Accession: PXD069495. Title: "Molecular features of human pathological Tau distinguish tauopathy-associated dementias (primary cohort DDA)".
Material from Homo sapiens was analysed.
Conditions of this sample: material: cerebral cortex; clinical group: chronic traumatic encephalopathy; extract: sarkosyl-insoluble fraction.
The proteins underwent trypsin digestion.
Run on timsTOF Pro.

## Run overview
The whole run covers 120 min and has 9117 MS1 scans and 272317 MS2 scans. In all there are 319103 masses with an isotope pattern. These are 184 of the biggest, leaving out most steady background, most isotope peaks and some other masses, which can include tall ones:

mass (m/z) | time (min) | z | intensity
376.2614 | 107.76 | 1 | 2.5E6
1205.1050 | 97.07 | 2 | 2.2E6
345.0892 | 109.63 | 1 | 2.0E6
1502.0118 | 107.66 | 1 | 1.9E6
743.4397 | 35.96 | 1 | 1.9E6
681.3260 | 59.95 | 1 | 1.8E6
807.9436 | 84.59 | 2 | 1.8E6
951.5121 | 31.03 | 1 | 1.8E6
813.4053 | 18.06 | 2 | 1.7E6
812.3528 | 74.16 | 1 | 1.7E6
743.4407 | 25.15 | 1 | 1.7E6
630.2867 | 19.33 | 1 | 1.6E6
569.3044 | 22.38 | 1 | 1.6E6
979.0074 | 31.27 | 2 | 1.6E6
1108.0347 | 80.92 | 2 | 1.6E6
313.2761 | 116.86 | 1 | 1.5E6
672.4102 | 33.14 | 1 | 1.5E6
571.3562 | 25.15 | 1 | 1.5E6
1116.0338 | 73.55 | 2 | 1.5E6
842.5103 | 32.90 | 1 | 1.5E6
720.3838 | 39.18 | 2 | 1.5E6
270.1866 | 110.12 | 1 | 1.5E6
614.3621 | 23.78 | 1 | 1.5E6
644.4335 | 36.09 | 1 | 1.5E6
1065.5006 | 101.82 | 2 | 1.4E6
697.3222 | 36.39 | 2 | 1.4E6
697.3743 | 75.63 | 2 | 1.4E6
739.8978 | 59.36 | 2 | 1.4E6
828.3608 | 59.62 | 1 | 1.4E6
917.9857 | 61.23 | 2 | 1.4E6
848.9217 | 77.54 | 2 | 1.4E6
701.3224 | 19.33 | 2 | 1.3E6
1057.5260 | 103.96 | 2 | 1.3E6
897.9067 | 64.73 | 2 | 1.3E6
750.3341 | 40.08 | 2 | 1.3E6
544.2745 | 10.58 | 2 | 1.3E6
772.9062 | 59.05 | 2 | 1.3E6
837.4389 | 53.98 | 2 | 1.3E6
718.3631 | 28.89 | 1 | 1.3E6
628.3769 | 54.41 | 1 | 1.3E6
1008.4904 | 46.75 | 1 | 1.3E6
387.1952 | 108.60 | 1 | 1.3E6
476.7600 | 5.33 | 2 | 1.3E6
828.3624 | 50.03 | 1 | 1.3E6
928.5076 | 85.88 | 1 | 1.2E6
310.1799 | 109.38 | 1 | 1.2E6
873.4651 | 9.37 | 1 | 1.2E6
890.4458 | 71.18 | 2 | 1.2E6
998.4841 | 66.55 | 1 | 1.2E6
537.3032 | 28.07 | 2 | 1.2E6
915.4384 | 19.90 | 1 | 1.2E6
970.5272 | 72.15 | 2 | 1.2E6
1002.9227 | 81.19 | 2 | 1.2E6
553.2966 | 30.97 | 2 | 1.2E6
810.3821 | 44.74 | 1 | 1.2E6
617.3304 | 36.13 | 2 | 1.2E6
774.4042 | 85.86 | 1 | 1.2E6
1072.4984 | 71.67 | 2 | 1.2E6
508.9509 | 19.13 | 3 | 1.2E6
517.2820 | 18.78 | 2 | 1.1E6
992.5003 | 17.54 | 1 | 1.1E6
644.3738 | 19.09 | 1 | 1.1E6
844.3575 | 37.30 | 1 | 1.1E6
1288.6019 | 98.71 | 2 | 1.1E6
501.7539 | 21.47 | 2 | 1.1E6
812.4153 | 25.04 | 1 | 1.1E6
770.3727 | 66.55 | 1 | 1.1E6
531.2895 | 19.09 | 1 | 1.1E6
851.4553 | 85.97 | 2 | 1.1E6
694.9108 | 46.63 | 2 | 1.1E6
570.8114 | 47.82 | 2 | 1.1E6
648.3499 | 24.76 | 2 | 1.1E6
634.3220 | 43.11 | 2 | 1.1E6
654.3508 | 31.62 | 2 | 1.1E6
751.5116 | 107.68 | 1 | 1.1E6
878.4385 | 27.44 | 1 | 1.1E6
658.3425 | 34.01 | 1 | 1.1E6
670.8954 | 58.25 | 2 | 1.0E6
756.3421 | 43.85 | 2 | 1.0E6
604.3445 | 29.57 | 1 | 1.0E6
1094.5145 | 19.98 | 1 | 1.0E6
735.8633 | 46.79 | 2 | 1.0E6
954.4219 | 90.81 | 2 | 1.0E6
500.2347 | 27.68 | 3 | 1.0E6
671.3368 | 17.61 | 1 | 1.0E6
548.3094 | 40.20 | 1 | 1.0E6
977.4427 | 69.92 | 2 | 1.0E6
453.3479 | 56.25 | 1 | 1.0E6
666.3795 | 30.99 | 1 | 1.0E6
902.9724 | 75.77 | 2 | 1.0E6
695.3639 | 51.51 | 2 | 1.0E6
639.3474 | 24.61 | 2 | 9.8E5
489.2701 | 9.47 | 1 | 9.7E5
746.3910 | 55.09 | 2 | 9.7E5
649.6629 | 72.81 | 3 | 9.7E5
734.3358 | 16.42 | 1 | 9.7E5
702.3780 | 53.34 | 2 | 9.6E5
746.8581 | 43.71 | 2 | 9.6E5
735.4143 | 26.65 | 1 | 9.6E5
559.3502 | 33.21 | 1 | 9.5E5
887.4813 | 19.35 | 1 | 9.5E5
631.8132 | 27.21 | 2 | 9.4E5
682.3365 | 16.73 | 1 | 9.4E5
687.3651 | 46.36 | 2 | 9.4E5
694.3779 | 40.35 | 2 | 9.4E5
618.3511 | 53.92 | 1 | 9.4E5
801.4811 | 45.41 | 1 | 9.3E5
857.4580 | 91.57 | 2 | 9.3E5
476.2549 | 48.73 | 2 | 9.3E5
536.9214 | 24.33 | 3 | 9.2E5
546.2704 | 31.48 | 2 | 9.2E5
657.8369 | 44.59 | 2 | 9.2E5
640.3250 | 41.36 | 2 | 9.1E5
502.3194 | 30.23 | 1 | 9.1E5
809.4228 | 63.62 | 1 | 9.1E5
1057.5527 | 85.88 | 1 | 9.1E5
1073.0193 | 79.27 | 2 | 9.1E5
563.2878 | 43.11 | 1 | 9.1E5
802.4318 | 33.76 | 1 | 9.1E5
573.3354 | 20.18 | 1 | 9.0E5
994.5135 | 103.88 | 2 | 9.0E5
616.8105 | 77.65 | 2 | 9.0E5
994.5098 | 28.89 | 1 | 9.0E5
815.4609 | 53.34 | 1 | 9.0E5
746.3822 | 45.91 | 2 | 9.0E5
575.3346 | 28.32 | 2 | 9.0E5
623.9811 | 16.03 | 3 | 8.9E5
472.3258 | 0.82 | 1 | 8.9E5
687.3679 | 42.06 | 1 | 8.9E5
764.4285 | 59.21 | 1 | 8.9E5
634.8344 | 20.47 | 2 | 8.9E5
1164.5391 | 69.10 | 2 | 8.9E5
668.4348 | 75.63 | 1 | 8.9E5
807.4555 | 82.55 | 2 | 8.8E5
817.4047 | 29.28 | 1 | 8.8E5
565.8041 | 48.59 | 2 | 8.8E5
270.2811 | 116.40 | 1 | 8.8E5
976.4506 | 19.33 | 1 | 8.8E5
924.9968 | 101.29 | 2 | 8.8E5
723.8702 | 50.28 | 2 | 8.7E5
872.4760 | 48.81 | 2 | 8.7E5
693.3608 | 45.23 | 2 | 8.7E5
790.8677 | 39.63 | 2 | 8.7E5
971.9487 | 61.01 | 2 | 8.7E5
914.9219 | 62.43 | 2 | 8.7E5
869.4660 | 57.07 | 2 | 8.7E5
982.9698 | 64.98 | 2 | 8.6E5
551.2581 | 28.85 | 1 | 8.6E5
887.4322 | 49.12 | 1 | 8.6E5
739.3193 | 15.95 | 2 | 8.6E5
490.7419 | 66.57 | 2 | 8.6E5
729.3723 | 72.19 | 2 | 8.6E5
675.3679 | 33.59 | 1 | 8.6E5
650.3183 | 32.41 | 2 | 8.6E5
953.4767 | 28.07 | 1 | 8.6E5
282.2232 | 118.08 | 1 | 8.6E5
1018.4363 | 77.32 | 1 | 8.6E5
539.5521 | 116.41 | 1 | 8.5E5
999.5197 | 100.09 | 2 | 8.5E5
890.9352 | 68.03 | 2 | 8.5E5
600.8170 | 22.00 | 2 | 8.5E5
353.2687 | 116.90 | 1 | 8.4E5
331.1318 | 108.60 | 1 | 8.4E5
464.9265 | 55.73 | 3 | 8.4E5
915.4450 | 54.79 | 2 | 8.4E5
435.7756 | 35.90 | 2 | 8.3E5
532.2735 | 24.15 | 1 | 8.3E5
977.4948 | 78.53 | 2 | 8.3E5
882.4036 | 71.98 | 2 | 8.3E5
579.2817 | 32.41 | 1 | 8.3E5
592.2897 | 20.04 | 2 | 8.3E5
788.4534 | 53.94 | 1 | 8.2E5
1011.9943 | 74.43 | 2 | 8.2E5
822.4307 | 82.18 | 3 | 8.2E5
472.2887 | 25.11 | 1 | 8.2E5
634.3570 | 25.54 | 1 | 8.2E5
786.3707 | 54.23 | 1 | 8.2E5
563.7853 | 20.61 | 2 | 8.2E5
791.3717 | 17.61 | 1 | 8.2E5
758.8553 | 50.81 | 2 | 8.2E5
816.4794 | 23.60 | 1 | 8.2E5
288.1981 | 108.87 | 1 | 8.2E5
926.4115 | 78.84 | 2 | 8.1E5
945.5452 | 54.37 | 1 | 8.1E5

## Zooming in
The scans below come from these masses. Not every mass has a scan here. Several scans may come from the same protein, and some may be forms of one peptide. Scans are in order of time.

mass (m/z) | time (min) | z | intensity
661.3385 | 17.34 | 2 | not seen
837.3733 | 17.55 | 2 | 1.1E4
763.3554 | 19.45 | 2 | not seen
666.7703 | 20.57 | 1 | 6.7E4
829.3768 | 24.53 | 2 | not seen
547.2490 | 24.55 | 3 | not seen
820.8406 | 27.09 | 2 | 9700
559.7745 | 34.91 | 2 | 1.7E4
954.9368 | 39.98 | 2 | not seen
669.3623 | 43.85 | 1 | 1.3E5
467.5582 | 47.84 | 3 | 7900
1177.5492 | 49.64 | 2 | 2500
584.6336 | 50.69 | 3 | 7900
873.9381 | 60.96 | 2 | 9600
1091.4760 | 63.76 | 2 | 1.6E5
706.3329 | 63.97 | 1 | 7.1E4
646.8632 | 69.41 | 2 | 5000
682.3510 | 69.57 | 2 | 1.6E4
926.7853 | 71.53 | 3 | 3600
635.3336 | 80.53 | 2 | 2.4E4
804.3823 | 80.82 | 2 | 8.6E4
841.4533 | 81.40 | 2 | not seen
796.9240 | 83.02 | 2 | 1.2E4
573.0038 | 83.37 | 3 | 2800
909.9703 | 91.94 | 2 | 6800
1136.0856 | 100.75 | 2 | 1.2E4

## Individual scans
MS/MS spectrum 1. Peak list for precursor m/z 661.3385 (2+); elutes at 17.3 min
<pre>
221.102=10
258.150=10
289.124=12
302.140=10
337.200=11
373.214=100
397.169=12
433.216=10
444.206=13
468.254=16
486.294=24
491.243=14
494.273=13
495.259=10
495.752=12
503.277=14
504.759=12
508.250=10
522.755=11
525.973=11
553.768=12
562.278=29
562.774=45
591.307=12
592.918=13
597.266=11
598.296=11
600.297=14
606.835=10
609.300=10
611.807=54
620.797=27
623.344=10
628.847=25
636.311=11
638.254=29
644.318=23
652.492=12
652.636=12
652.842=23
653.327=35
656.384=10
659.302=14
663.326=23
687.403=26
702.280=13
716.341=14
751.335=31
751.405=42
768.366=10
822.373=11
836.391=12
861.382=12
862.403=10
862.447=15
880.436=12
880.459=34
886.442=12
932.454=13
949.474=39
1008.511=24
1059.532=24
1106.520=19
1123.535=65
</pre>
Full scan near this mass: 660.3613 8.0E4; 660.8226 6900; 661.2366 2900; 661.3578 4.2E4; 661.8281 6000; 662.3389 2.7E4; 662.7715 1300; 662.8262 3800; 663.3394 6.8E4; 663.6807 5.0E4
Candidate: VVDQEQHLPEK
Match confidence: high, 99%
From: Intermembrane lipid transfer protein VPS13A (VPS13A, Q96RL7)
Assignments: 258.150 = y2-H2O, 373.214 = y3, 486.294 = y4, 495.752 = y8-H2O++, 504.759 = y8++, 508.250 = int. EQHL, 553.768 = y9-NH3++, 562.278 = y9++, 611.807 = y10++, 623.344 = y5, 751.405 = y6, 836.391 = b7, 862.447 = y7-H2O, 880.459 = y7, 932.454 = b8-NH3, 949.474 = b8, 1008.511 = y8, 1106.520 = y9-NH3, 1123.535 = y9

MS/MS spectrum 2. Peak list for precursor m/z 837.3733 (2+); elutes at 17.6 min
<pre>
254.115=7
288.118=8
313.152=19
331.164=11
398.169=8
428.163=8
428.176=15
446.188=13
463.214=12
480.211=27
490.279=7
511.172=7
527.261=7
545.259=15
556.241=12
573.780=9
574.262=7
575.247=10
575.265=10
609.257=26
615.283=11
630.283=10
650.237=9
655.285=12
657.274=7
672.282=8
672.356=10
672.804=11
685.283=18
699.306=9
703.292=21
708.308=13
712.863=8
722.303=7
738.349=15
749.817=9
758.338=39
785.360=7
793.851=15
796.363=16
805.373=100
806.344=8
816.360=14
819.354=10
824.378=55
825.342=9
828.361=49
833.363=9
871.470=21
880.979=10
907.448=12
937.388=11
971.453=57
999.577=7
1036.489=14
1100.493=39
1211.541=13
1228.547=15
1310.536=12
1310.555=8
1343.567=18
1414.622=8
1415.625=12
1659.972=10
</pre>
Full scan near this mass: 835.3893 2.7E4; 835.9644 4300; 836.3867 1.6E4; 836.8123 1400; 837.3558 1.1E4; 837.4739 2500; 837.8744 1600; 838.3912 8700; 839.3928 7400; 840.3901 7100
Candidate: SATADQEFSKEDM[Oxidation]AK
Match confidence: high, 99%
From: 4'-phosphopantetheine phosphatase (PANK4, Q9NVE7)
Assignments: 288.118 = int. TAD, 313.152 = b4-H2O, 331.164 = b4, 428.176 = b5-H2O, 446.188 = b5, 480.211 = y4, 545.259 = y5-CH4SO, 556.241 = b6-H2O, 609.257 = y5, 655.285 = b12++, 672.282 = y11++, 685.283 = b7-H2O, 699.306 = y12-NH3++, 703.292 = b7, 749.817 = y13-NH3++, 758.338 = y13++, 793.851 = y14++, 805.373 = precursor-CH4SO++, 824.378 = y7, 828.361 = precursor-H2O++, 907.448 = y8-CH4SO, 937.388 = b9, 971.453 = y8, 1036.489 = y9-CH4SO, 1100.493 = y9, 1211.541 = y10-NH3, 1228.547 = y10, 1343.567 = y11, 1414.622 = y12, 1415.625 = y12 isotope

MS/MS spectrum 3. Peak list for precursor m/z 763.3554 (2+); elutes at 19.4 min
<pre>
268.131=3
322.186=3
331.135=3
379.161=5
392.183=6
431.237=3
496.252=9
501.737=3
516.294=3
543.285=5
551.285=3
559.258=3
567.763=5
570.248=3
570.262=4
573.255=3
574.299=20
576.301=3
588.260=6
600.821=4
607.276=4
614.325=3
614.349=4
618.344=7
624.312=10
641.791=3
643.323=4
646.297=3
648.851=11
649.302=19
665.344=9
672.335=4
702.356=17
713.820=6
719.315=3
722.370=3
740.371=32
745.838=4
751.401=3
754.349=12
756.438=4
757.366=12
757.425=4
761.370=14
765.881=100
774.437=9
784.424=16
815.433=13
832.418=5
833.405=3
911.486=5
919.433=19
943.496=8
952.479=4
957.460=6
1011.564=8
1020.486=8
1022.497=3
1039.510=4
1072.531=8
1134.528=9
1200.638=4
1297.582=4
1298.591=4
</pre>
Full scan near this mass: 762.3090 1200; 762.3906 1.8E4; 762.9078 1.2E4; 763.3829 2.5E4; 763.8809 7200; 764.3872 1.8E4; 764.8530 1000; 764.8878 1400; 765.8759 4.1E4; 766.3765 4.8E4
Candidate: VEYNTSAHQSSFR
Match confidence: high, 99%
From: Intermembrane lipid transfer protein VPS13A (VPS13A, Q96RL7)
Assignments: 322.186 = y2, 379.161 = int. YNT, 392.183 = b3, 496.252 = y4, 501.737 = y9-H2O++, 559.258 = b10++, 567.763 = y10++, 607.276 = b5, 624.312 = y5, 649.302 = y11++, 713.820 = y12++, 754.349 = precursor-H2O++, 761.370 = y6, 832.418 = y7, 919.433 = y8, 1020.486 = y9, 1134.528 = y10, 1297.582 = y11, 1298.591 = y11 isotope

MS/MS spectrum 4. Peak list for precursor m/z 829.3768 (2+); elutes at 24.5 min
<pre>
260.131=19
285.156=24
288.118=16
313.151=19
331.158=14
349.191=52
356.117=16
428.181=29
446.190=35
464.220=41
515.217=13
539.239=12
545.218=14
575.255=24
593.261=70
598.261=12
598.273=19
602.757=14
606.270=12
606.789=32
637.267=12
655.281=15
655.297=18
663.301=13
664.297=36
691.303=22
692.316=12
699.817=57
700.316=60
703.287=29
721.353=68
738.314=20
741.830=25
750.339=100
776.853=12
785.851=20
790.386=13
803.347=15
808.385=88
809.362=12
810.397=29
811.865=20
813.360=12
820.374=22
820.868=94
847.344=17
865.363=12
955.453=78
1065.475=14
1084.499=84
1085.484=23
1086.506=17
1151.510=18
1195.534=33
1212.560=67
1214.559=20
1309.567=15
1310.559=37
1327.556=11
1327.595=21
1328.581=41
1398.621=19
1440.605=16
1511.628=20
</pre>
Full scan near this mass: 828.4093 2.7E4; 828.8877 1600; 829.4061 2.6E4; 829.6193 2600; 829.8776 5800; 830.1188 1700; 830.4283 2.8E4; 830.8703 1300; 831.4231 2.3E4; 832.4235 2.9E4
Compared with scan 2, this peptide measures about 15.99 Da lighter. Shared peaks include that scan's b4, b5, b7 and b12++. Moved by the same mass: scan 2's y4 to 464.220, y5 to 593.261, y7 to 808.385, y8 to 955.453, y9 to 1084.499.
Candidate: SATADQEFSKEDMAK
Match confidence: high, 99%
From: 4'-phosphopantetheine phosphatase (PANK4, Q9NVE7)
Assignments: 288.118 = int. TAD, 313.151 = b4-H2O, 331.158 = b4, 349.191 = y3, 428.181 = b5-H2O, 446.190 = b5, 464.220 = y4, 575.255 = y5-H2O, 593.261 = y5, 598.273 = y10-NH3++, 606.789 = y10++, 655.281 = b12++, 655.297 = y11-H2O++, 664.297 = y11++, 691.303 = y12-NH3++, 699.817 = y12++, 700.316 = y12++ isotope, 703.287 = b7, 721.353 = y6, 741.830 = y13-NH3++, 750.339 = y13++, 776.853 = y14-H2O++, 785.851 = y14++, 790.386 = y7-H2O, 808.385 = y7, 820.374 = precursor-H2O++, 820.868 = precursor-NH3++, 955.453 = y8, 1065.475 = b10, 1084.499 = y9, 1195.534 = y10-NH3, 1212.560 = y10, 1309.567 = b12, 1310.559 = y11-NH3, 1327.595 = y11, 1398.621 = y12, 1440.605 = b13, 1511.628 = b14

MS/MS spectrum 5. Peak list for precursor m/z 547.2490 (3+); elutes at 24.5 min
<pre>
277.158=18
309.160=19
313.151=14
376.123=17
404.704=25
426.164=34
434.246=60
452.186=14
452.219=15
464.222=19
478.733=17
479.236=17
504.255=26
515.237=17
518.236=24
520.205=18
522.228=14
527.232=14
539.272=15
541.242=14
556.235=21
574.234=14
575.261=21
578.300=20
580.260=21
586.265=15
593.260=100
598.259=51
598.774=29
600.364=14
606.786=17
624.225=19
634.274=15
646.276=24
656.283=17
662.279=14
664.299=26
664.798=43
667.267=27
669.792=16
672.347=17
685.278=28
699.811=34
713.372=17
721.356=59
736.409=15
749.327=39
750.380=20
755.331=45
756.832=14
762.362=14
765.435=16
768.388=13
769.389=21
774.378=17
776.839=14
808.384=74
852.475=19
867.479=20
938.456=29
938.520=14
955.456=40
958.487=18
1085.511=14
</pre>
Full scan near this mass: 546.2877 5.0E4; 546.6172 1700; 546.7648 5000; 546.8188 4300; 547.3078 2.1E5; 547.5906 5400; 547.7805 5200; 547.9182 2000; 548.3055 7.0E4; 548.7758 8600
Relative to scan 4, the neutral mass is about 18.01 Da lighter. Shared peaks include scan 4's y4, y5, y6, y7, y8, y10++, y11++ and y12++. Shifted by that mass, divided by the ion's charge: that scan's b4 to 313.151, b7 to 685.278, b12++ to 646.276, y14++ to 776.839.
Candidate: SAT[Dehydrated]ADQEFSKEDMAK
Match confidence: low, 55%
Alternative assignments: S[Dehydrated]ATADQEFSKEDMAK (very low, 35%)
From: 4'-phosphopantetheine phosphatase (PANK4, Q9NVE7)
Assignments, assuming the first: 313.151 = b4, 404.704 = y7++, 464.222 = y4, 515.237 = b10-H2O++, 518.236 = y14+++, 520.205 = int. DQEF, 541.242 = precursor-H2O+++, 556.235 = b6, 575.261 = y5-H2O, 580.260 = b11-NH3++, 593.260 = y5, 598.259 = y10-NH3++, 606.786 = y10++, 646.276 = b12++, 664.299 = y11++, 667.267 = b7-H2O, 685.278 = b7, 699.811 = y12++, 721.356 = y6, 776.839 = y14++, 808.384 = y7, 955.456 = y8

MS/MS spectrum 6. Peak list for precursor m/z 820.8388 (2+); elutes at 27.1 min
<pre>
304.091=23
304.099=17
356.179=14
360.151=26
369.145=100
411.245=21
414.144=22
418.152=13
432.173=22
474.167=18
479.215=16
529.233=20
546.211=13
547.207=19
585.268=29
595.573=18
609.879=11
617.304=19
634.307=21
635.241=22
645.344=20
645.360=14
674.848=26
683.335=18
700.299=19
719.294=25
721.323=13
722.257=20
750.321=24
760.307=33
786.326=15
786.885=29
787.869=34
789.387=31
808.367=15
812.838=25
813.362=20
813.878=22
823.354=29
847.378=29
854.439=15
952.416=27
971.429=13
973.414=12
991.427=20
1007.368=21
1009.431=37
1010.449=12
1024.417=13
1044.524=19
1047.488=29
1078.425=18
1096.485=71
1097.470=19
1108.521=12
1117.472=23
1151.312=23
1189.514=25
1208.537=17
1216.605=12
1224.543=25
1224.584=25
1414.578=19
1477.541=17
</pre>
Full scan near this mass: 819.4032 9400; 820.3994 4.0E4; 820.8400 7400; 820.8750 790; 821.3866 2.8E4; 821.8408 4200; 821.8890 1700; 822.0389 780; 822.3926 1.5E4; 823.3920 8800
Candidate: [Acetyl]-AEC[Propionamide]GASGSGSSGDSLDK
Match confidence: high, 99%
From: 4'-phosphopantetheine phosphatase (PANK4, Q9NVE7)
Assignments: 474.167 = b4, 634.307 = y6, 721.323 = y7, 808.367 = y8, 847.378 = y9-H2O, 952.416 = y10, 991.427 = y11-H2O, 1007.368 = b11, 1009.431 = y11, 1096.485 = y12, 1224.543 = y14

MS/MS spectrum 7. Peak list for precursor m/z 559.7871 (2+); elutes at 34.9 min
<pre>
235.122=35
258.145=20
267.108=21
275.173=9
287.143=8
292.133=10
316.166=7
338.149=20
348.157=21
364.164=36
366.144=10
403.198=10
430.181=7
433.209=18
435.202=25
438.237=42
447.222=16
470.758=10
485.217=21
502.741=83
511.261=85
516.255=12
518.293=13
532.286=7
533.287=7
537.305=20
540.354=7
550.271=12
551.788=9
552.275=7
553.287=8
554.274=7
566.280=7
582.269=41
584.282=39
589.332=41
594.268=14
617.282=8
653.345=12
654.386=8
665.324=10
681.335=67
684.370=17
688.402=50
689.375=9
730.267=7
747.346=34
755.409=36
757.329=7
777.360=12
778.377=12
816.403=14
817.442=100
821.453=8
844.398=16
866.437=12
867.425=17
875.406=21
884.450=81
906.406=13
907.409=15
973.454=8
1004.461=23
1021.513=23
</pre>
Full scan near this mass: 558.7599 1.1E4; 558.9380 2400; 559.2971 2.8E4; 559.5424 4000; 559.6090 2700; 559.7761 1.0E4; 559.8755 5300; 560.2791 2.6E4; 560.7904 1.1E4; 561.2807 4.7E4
Candidate: PHEAFVYQK
Match confidence: high, 99%
From: 4'-phosphopantetheine phosphatase (PANK4, Q9NVE7)
Assignments: 235.122 = b2, 258.145 = y2-NH3, 267.108 = int. HE, 275.173 = y2, 292.133 = int. YQ, 338.149 = int. HEA, 348.157 = int. EAF, 364.164 = b3, 435.202 = b4, 438.237 = y3, 447.222 = int. EAFV, 485.217 = int. HEAF, 502.741 = y8-NH3++, 511.261 = y8++, 537.305 = y4, 554.274 = a5, 582.269 = b5, 653.345 = a6, 681.335 = b6, 684.370 = y5, 755.409 = y6, 816.403 = a7, 844.398 = b7, 866.437 = y7-H2O, 867.425 = y7-NH3, 884.450 = y7, 1021.513 = y8

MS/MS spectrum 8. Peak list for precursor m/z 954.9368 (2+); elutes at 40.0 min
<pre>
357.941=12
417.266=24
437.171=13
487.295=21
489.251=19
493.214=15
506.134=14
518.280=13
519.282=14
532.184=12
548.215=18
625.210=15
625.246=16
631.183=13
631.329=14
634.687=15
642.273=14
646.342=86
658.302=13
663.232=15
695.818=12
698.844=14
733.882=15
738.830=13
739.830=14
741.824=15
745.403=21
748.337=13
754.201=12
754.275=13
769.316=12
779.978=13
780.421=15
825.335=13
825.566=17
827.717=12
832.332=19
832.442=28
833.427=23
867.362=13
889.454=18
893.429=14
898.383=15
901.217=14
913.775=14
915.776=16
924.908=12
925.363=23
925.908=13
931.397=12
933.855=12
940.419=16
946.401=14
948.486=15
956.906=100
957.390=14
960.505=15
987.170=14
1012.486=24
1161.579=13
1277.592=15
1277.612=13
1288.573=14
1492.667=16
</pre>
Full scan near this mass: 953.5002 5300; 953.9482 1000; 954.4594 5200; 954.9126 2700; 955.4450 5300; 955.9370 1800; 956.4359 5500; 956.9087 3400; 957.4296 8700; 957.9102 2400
Candidate: ESLSSEDNSQSVQEELK
Match confidence: fairly high, 90%
From: Rab effector MyRIP (MYRIP, Q8NFW9)
Assignments: 518.280 = y4, 646.342 = y5, 745.403 = y6, 832.442 = y7, 960.505 = y8, 1161.579 = y10, 1492.667 = y13

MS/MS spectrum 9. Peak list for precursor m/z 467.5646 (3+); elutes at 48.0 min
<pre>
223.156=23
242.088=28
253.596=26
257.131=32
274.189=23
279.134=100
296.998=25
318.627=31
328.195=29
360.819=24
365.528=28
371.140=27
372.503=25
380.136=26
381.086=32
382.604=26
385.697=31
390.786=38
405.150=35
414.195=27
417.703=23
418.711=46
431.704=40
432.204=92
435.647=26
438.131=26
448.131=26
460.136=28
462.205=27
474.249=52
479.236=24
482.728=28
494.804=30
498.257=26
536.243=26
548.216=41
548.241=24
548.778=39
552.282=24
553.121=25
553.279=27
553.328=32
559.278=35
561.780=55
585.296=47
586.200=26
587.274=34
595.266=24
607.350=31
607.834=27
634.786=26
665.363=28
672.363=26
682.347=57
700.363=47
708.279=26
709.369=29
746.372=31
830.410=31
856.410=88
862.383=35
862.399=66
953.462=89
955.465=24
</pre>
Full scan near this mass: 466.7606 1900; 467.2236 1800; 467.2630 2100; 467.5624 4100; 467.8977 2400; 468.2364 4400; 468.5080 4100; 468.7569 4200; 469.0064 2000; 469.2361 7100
Candidate: no reliable match

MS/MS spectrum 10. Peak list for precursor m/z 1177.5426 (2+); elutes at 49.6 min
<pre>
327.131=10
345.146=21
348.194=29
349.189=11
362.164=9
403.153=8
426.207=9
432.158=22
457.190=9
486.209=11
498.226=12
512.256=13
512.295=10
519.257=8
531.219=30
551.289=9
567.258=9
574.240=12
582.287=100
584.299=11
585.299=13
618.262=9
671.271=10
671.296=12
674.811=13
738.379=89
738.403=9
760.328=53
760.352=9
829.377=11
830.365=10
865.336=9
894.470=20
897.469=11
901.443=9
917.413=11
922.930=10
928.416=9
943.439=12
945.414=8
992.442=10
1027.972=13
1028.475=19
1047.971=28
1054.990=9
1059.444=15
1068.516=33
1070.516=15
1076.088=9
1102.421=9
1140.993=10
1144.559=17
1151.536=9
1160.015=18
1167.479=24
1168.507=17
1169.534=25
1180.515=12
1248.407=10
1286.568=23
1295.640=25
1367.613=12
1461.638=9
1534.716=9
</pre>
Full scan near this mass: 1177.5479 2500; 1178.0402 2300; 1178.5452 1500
Candidate: C[Propionamide]AGEVSAAANNNIC[Propionamide]GVGVAYNSK
Match confidence: high, 99%
From: Neuroendocrine convertase 2 (PCSK2, P16519)
Assignments: 348.194 = y3, 432.158 = b4, 531.219 = b5, 582.287 = y5, 618.262 = b6, 671.271 = b7-H2O, 738.379 = y7, 760.328 = b8, 894.470 = y9, 917.413 = a10, 945.414 = b10, 1054.990 = y21++, 1059.444 = b11, 1068.516 = y10, 1286.568 = b13, 1295.640 = y12

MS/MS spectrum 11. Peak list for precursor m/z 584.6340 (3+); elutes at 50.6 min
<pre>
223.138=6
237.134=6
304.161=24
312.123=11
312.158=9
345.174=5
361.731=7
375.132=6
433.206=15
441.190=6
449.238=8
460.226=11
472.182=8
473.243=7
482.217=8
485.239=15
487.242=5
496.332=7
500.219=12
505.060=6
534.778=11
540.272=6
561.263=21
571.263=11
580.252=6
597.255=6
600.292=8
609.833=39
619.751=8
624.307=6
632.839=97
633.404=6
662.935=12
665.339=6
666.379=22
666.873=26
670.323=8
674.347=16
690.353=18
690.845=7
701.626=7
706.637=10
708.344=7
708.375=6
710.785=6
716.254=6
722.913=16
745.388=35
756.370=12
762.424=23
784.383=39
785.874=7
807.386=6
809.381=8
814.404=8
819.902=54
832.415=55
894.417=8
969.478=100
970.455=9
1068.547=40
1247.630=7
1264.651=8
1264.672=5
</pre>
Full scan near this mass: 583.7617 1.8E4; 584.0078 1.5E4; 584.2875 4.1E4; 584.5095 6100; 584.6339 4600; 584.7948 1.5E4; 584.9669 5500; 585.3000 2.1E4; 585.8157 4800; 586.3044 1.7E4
Candidate: IAGMDPVVHSALQEER
Match confidence: high, 99%
From: 4'-phosphopantetheine phosphatase (PANK4, Q9NVE7)
Assignments: 237.134 = int. VH, 304.161 = y2, 312.158 = int. DPV, 375.132 = int. AGMD, 433.206 = y3, 485.239 = y8++, 534.778 = y9++, 561.263 = y4, 632.839 = y11++, 674.347 = y5, 690.353 = y12++, 745.388 = y6, 784.383 = y14++, 814.404 = y7-H2O, 819.902 = y15++, 832.415 = y7, 969.478 = y8, 1068.547 = y9, 1247.630 = y11-NH3, 1264.672 = y11

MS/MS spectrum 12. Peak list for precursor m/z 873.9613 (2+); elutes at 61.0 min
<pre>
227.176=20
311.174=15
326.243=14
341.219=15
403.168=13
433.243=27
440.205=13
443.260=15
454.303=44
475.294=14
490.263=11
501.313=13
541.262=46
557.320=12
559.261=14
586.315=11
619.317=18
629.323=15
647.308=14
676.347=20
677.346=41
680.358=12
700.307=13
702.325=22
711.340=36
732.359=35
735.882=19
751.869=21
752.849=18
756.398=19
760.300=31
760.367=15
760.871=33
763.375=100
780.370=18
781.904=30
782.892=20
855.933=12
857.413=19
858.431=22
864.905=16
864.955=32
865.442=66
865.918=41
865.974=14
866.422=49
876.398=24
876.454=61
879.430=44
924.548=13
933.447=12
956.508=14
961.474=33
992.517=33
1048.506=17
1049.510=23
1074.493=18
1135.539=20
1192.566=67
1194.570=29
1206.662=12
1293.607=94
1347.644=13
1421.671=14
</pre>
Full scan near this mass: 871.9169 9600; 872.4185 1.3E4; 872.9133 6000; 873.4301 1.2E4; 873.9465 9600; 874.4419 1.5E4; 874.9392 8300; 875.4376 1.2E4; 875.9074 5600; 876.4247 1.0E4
Candidate: LLVQTGSSSPC[Propionamide]LDLSR
Match confidence: high, 99%
From: 4'-phosphopantetheine phosphatase (PANK4, Q9NVE7)
Assignments: 227.176 = b2, 326.243 = b3, 341.219 = int. LVQ, 454.303 = b4, 490.263 = y4, 559.261 = y10-H2O++, 586.315 = y5-NH3, 647.308 = y12++, 702.325 = y13-H2O++, 711.340 = y13++, 751.869 = y14-H2O++, 760.367 = y6-NH3, 760.871 = y14++, 857.413 = y7-NH3, 864.955 = precursor-H2O++, 865.442 = precursor-NH3++, 961.474 = y8, 1048.506 = y9, 1135.539 = y10, 1192.566 = y11, 1293.607 = y12, 1421.671 = y13

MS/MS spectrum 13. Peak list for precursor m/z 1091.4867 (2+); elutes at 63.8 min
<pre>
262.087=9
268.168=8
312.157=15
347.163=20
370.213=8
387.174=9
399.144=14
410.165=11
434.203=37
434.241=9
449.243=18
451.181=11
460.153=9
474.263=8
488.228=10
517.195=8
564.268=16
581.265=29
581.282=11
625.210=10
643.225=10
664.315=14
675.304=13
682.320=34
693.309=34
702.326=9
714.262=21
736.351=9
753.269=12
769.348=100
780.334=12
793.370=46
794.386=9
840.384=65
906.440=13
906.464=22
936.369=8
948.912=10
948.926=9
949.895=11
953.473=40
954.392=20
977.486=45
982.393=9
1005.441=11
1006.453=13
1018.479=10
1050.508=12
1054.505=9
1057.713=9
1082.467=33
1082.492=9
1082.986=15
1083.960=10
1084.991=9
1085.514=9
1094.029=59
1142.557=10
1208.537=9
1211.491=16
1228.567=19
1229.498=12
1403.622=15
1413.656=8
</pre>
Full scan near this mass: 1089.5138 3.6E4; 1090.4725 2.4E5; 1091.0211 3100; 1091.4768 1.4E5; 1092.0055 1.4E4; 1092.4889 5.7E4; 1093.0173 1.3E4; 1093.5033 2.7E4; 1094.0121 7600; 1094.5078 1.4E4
Candidate: TALYDESC[Propionamide]SSTLASTFSN[Deamidated]GR
Match confidence: medium, 80%
Alternative assignments: TALYDESC[Propionamide]SSTLASTFSNGR[Deamidated] (very low, 10%)
From: Neuroendocrine convertase 2 (PCSK2, P16519)
Assignments, assuming the first: 262.087 = int. SC[Propionamide], 268.168 = b3-H2O, 347.163 = y3, 434.203 = y4, 449.243 = b4, 451.181 = int. TFSN[Deamidated], 564.268 = b5, 581.265 = y5, 664.315 = y6-H2O, 675.304 = b6-H2O, 682.320 = y6, 693.309 = b6, 769.348 = y7, 780.334 = b7, 840.384 = y8, 936.369 = b8-H2O, 948.912 = y17++, 953.473 = y9, 954.392 = b8, 1005.441 = y18++, 1054.505 = y10, 1082.467 = precursor-H2O++, 1082.986 = precursor-NH3++, 1211.491 = b11-H2O, 1228.567 = y12, 1229.498 = b11

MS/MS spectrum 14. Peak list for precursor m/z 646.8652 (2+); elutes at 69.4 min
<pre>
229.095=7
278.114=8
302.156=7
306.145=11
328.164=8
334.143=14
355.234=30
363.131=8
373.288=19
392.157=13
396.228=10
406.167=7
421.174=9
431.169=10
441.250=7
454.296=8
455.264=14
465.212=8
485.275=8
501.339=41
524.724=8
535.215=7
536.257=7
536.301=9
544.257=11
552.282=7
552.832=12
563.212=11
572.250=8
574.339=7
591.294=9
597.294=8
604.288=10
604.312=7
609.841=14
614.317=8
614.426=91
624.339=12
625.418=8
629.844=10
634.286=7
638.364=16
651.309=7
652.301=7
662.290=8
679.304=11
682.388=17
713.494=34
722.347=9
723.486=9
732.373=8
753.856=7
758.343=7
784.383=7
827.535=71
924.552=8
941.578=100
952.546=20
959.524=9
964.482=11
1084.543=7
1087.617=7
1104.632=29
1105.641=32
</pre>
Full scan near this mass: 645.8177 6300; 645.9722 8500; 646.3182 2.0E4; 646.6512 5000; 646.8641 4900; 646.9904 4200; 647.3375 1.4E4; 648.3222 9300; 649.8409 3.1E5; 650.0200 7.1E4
Candidate: STYNNVLQLIK
Match confidence: high, 99%
From: Intermembrane lipid transfer protein VPS13A (VPS13A, Q96RL7)
Assignments: 229.095 = int. NN, 278.114 = int. YN, 328.164 = int. NNV, 334.143 = b3-H2O, 355.234 = int. LQL, 373.288 = y3, 392.157 = int. YNN, 455.264 = int. NVLQ, 501.339 = y4, 552.832 = y9++, 563.212 = b5-NH3, 614.426 = y5, 651.309 = a6, 662.290 = b6-NH3, 679.304 = b6, 713.494 = y6, 827.535 = y7, 924.552 = y8-NH3, 941.578 = y8, 1087.617 = y9-NH3, 1104.632 = y9, 1105.641 = y9 isotope

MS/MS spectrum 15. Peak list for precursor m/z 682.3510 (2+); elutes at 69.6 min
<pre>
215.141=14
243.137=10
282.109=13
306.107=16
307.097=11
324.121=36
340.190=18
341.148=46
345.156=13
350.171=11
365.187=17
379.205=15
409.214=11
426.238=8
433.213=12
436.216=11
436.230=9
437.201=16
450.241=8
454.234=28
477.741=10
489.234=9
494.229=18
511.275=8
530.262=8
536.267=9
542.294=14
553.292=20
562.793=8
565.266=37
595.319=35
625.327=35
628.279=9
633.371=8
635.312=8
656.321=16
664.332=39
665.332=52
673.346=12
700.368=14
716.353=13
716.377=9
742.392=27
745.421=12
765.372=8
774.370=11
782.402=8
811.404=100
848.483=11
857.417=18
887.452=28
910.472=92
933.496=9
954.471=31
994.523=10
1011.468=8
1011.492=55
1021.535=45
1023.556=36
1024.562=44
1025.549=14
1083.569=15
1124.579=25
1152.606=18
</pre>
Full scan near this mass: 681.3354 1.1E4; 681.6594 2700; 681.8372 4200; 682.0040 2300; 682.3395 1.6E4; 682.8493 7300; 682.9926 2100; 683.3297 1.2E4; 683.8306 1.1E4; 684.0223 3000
Candidate: NPEIVFVADMTK
Match confidence: high, 99%
From: Intermembrane lipid transfer protein VPS13A (VPS13A, Q96RL7)
Assignments: 324.121 = b3-NH3, 340.190 = int. PEI, 341.148 = b3, 379.205 = y3, 426.238 = a4, 436.216 = b4-H2O, 437.201 = b4-NH3, 454.234 = b4, 494.229 = y4, 536.267 = b5-NH3, 553.292 = b5, 565.266 = y5, 625.327 = y11++, 664.332 = y6, 673.346 = precursor-H2O++, 700.368 = b6, 782.402 = b7-NH3, 811.404 = y7, 910.472 = y8, 1023.556 = y9, 1024.562 = y9 isotope, 1152.606 = y10

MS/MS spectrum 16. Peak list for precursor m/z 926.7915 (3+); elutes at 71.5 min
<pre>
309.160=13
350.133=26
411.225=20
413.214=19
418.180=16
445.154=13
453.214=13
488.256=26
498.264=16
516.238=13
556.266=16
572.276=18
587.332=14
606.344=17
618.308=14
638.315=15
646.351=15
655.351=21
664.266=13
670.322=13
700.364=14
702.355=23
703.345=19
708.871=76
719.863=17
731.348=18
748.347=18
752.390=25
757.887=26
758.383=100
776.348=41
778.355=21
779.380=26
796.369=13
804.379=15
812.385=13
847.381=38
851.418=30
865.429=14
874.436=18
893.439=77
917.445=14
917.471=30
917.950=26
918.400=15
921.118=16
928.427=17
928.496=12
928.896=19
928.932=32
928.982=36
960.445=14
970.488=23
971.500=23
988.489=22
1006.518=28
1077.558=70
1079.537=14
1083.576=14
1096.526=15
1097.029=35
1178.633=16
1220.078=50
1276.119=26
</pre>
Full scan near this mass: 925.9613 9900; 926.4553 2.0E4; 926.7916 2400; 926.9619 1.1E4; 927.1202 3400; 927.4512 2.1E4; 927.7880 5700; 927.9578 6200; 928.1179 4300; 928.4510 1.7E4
Candidate: VQLM[Oxidation]VTDSELSNQFSIDTVGSHGAVK
Match confidence: fairly high, 90%
From: Intermembrane lipid transfer protein VPS13A (VPS13A, Q96RL7)
Assignments: 488.256 = b4, 655.351 = y7, 921.118 = precursor-NH3+++, 970.488 = y10, 971.500 = y10 isotope, 988.489 = y19++, 1083.576 = y11, 1096.526 = y21++, 1097.029 = y21++ isotope, 1276.119 = y24++

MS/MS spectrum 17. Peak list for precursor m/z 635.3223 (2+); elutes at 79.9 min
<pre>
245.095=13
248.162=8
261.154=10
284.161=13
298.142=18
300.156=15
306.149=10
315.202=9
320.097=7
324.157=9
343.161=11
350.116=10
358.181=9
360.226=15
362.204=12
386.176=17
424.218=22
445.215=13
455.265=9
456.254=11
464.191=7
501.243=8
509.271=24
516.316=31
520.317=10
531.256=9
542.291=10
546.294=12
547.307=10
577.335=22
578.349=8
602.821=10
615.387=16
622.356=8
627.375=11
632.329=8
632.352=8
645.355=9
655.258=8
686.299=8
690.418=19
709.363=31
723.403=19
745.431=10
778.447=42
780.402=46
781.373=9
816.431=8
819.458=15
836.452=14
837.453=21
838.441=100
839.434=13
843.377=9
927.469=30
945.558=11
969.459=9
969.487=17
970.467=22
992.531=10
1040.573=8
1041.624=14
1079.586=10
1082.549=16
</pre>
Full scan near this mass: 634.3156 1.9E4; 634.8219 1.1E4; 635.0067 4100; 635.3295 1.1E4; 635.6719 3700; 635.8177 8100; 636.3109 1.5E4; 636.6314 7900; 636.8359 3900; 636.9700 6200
Candidate: DNLFAYWNVK
Match confidence: high, 99%
From: Intermembrane lipid transfer protein VPS13A (VPS13A, Q96RL7)
Assignments: 343.161 = b3, 360.226 = y3, 546.294 = y4, 709.363 = y5, 780.402 = y6, 927.469 = y7, 1040.573 = y8

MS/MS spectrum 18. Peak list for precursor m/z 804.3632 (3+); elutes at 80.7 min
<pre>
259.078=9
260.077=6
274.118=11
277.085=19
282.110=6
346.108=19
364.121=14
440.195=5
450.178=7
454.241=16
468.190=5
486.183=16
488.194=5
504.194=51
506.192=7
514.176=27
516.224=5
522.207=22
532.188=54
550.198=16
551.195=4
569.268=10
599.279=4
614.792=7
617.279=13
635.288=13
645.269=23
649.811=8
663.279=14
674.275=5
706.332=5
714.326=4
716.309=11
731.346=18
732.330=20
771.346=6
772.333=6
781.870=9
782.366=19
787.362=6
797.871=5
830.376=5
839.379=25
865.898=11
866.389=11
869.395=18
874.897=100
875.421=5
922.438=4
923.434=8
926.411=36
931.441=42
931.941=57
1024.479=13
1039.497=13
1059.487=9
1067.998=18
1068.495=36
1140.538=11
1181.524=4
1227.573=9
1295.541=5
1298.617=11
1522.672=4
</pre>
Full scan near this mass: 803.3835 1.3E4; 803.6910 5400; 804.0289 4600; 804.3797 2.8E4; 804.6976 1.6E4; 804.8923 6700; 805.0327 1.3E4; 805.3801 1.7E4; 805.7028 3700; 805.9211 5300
Candidate: GYVWNGGSNPQANRQTSDSSSAK
Match confidence: low, 60%
From: Serine/threonine-protein kinase RIO1 (RIOK1, Q9BRS2), if the peptide is right
Assignments: 716.309 = b7-H2O, 782.366 = y8, 787.362 = y15-NH3++, 830.376 = y16-H2O++, 839.379 = y16++, 865.898 = b16++

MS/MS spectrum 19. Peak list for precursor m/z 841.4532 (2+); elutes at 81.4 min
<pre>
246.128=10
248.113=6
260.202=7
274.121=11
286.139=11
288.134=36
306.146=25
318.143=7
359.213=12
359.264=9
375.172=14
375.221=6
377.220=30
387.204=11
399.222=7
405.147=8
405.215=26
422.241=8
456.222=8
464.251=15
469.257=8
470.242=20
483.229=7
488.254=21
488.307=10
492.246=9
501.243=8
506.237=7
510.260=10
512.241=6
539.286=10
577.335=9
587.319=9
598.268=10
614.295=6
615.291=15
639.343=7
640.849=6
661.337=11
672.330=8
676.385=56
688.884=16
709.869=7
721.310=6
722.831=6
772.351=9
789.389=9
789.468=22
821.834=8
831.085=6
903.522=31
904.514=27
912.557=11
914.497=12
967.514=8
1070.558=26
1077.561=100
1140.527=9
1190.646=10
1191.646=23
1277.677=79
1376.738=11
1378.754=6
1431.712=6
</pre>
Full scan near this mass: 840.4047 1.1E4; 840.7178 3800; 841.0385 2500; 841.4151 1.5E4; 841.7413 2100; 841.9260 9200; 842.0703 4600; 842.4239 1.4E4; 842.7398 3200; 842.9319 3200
Candidate: FSAVSLC[Propionamide]NISTEVLK
Match confidence: high, 99%
From: Rab effector MyRIP (MYRIP, Q8NFW9)
Assignments: 288.134 = b3-H2O, 306.146 = b3, 359.264 = y3, 375.172 = int. SLC[Propionamide], 377.220 = a4, 387.204 = b4-H2O, 405.215 = b4, 464.251 = a5, 488.307 = y4, 492.246 = b5, 539.286 = y9++, 587.319 = b6-H2O, 639.343 = y11++, 676.385 = y6, 688.884 = y12++, 789.468 = y7, 903.522 = y8, 1077.561 = y9, 1190.646 = y10, 1277.677 = y11, 1376.738 = y12

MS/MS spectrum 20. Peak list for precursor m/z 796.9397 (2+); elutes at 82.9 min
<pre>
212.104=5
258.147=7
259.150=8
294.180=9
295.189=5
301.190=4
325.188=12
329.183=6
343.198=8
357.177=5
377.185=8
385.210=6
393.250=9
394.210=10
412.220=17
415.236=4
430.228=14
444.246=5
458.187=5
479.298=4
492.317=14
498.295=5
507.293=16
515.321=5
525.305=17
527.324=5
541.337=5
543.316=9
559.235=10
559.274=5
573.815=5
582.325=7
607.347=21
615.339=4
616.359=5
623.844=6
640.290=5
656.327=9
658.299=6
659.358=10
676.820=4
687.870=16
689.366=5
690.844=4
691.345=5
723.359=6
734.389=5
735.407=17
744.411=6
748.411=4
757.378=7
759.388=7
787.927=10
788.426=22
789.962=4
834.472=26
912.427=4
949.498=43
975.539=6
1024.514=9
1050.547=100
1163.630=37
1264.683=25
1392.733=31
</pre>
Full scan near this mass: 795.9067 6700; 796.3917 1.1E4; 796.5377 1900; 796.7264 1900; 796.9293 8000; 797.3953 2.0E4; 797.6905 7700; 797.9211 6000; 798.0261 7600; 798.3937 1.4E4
Candidate: SIGATLTDVQDVVFK
Match confidence: high, 99%
From: Intermembrane lipid transfer protein VPS13A (VPS13A, Q96RL7)
Assignments: 258.147 = b3, 294.180 = y2, 301.190 = a4, 329.183 = b4, 343.198 = int. IGAT, 393.250 = y3, 412.220 = b5-H2O, 430.228 = b5, 458.187 = int. DVQD, 492.317 = y4, 515.321 = a6, 525.305 = b6-H2O, 543.316 = b6, 573.815 = y10-NH3++, 582.325 = y10++, 607.347 = y5, 623.844 = y11-H2O++, 659.358 = y12-H2O++, 687.870 = y13-H2O++, 735.407 = y6, 744.411 = y14-H2O++, 759.388 = b8, 787.927 = precursor-H2O++, 788.426 = precursor-NH3++, 834.472 = y7, 949.498 = y8, 1050.547 = y9, 1163.630 = y10, 1264.683 = y11, 1392.733 = y13

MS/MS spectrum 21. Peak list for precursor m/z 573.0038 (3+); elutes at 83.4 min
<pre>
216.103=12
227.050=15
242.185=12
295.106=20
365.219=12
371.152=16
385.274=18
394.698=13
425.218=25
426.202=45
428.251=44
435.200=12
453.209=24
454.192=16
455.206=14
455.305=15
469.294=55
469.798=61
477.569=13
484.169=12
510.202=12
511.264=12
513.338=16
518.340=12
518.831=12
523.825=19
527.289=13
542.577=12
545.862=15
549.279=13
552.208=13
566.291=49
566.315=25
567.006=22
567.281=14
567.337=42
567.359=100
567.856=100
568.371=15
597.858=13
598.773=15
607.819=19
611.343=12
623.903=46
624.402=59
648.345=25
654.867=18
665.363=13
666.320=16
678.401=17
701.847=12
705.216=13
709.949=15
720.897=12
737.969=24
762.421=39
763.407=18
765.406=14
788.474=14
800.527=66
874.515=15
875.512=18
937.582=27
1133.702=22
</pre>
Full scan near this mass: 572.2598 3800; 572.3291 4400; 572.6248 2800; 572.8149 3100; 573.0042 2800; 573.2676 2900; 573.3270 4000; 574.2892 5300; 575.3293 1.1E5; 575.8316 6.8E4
Candidate: QN[Deamidated]GGLIPVHSLNLLLK
Match confidence: fairly high, 85%
From: Intermembrane lipid transfer protein VPS13A (VPS13A, Q96RL7)
Assignments: 242.185 = y2-H2O, 428.251 = int. SLNL, 453.209 = b5-H2O, 454.192 = b5-NH3, 469.294 = y8++, 469.798 = y8++ isotope, 518.831 = y9++, 566.291 = b6-H2O, 567.006 = precursor-H2O+++, 567.281 = b6-NH3, 567.337 = precursor-NH3+++, 567.359 = y10++, 567.856 = y10++ isotope, 607.819 = b12-NH3++, 623.903 = y11++, 624.402 = y11++ isotope, 648.345 = int. PVHSLN, 720.897 = b14-NH3++, 762.421 = b8-H2O, 763.407 = b8-NH3, 800.527 = y7, 937.582 = y8, 1133.702 = y10

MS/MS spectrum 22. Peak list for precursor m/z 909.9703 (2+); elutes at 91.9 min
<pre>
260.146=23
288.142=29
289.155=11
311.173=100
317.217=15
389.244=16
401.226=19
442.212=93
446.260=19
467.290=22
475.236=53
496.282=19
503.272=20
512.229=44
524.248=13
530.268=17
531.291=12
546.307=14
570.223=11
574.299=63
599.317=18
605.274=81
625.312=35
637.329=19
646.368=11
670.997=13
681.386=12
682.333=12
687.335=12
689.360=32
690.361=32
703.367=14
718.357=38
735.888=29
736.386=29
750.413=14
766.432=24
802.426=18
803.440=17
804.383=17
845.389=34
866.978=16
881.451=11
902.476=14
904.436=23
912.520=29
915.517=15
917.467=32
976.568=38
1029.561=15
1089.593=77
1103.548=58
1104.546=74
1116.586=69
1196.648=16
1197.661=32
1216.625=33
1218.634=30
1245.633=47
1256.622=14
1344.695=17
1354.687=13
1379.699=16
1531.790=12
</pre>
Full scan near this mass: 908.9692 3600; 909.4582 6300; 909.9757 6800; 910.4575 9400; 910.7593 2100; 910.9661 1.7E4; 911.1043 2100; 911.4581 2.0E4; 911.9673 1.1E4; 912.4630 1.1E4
Candidate: C[Propionamide]IIEAEPLEIIYDAR
Match confidence: fairly high, 90%
From: Intermembrane lipid transfer protein VPS13A (VPS13A, Q96RL7)
Assignments: 260.146 = a2, 288.142 = b2, 401.226 = b3, 524.248 = y4, 530.268 = b4, 637.329 = y5, 750.413 = y6, 1089.593 = y9, 1218.634 = y10, 1531.790 = y13

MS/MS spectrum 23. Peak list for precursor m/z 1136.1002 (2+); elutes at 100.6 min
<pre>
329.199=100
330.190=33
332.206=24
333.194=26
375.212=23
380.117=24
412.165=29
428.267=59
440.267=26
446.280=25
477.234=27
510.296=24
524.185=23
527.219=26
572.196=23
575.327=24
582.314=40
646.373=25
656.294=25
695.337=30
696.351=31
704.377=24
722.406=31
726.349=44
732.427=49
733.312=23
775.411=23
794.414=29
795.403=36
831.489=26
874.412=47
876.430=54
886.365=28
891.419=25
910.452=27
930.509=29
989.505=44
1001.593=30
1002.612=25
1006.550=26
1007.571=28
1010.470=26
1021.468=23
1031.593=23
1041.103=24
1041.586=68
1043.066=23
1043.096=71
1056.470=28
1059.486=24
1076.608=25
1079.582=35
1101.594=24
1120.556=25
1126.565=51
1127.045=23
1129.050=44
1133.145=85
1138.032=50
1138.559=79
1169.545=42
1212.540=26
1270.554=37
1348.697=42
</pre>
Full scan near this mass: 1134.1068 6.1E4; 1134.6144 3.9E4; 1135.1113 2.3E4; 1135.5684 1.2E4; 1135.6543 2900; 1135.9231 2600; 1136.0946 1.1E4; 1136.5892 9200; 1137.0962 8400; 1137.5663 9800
Candidate: FLGDYVVDLDTSQLSLGIWK at M+2
Match confidence: low, 60%
From: Intermembrane lipid transfer protein VPS13A (VPS13A, Q96RL7), if the peptide is right
Assignments: 333.194 = y2, 428.267 = y3-H2O, 446.280 = y3, 695.337 = b6, 794.414 = b7, 891.419 = b8-H2O, 1031.593 = y9

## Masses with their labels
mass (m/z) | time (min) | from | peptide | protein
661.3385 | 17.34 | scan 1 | VVDQEQHLPEK | VPS13A
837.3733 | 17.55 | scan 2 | SATADQEFSKEDM[Oxidation]AK | PANK4
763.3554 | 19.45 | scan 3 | VEYNTSAHQSSFR | VPS13A
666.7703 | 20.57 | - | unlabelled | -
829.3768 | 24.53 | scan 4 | SATADQEFSKEDMAK | PANK4
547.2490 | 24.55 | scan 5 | SAT[Dehydrated]ADQEFSKEDMAK (site uncertain) | PANK4
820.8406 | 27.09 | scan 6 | [Acetyl]-AEC[Propionamide]GASGSGSSGDSLDK | PANK4
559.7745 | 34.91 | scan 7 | PHEAFVYQK | PANK4
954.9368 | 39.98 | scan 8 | ESLSSEDNSQSVQEELK | MYRIP
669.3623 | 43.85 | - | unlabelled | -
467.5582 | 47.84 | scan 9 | unlabelled | -
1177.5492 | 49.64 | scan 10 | C[Propionamide]AGEVSAAANNNIC[Propionamide]GVGVAYNSK | PCSK2
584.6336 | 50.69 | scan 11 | IAGMDPVVHSALQEER | PANK4
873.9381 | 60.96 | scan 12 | LLVQTGSSSPC[Propionamide]LDLSR | PANK4
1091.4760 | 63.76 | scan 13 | TALYDESC[Propionamide]SSTLASTFSN[Deamidated]GR (site uncertain) | PCSK2
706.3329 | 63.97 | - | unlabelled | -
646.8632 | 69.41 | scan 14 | STYNNVLQLIK | VPS13A
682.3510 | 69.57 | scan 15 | NPEIVFVADMTK | VPS13A
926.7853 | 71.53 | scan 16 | VQLM[Oxidation]VTDSELSNQFSIDTVGSHGAVK | VPS13A
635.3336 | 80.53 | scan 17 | DNLFAYWNVK | VPS13A
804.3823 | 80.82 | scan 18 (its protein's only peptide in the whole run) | GYVWNGGSNPQANRQTSDSSSAK (uncertain) | RIOK1, if the peptide is right (rests on one peptide)
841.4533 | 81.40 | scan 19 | FSAVSLC[Propionamide]NISTEVLK | MYRIP
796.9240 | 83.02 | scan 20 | SIGATLTDVQDVVFK | VPS13A
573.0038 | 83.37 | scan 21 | QN[Deamidated]GGLIPVHSLNLLLK | VPS13A
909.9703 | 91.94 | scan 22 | C[Propionamide]IIEAEPLEIIYDAR | VPS13A
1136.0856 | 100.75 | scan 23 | FLGDYVVDLDTSQLSLGIWK at M+2 (uncertain) | VPS13A, if the peptide is right

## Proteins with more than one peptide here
- Scans 1, 3, 14, 15, 16, 17, 20, 21 and 22: 9 peptides of Intermembrane lipid transfer protein VPS13A (VPS13A, Q96RL7). These scans cover residues 125-135, 210-219, 582-596, 978-988, 1560-1571, 2259-2284, 2632-2644 and 2794-2824 of its 3174 residues. Scan 23 may belong here too.
- Scans 2, 4, 5, 6, 7, 11 and 12: 5 peptides of 4'-phosphopantetheine phosphatase (PANK4, Q9NVE7). These scans cover residues 2-18, 163-171, 279-293, 672-687 and 689-704 of its 773 residues.
- Scans 8 and 19: 2 peptides of Rab effector MyRIP (MYRIP, Q8NFW9). These scans cover residues 618-634 and 637-651 of its 859 residues.
- Scans 10 and 13: 2 peptides of Neuroendocrine convertase 2 (PCSK2, P16519). These scans cover residues 212-234 and 340-359 of its 638 residues.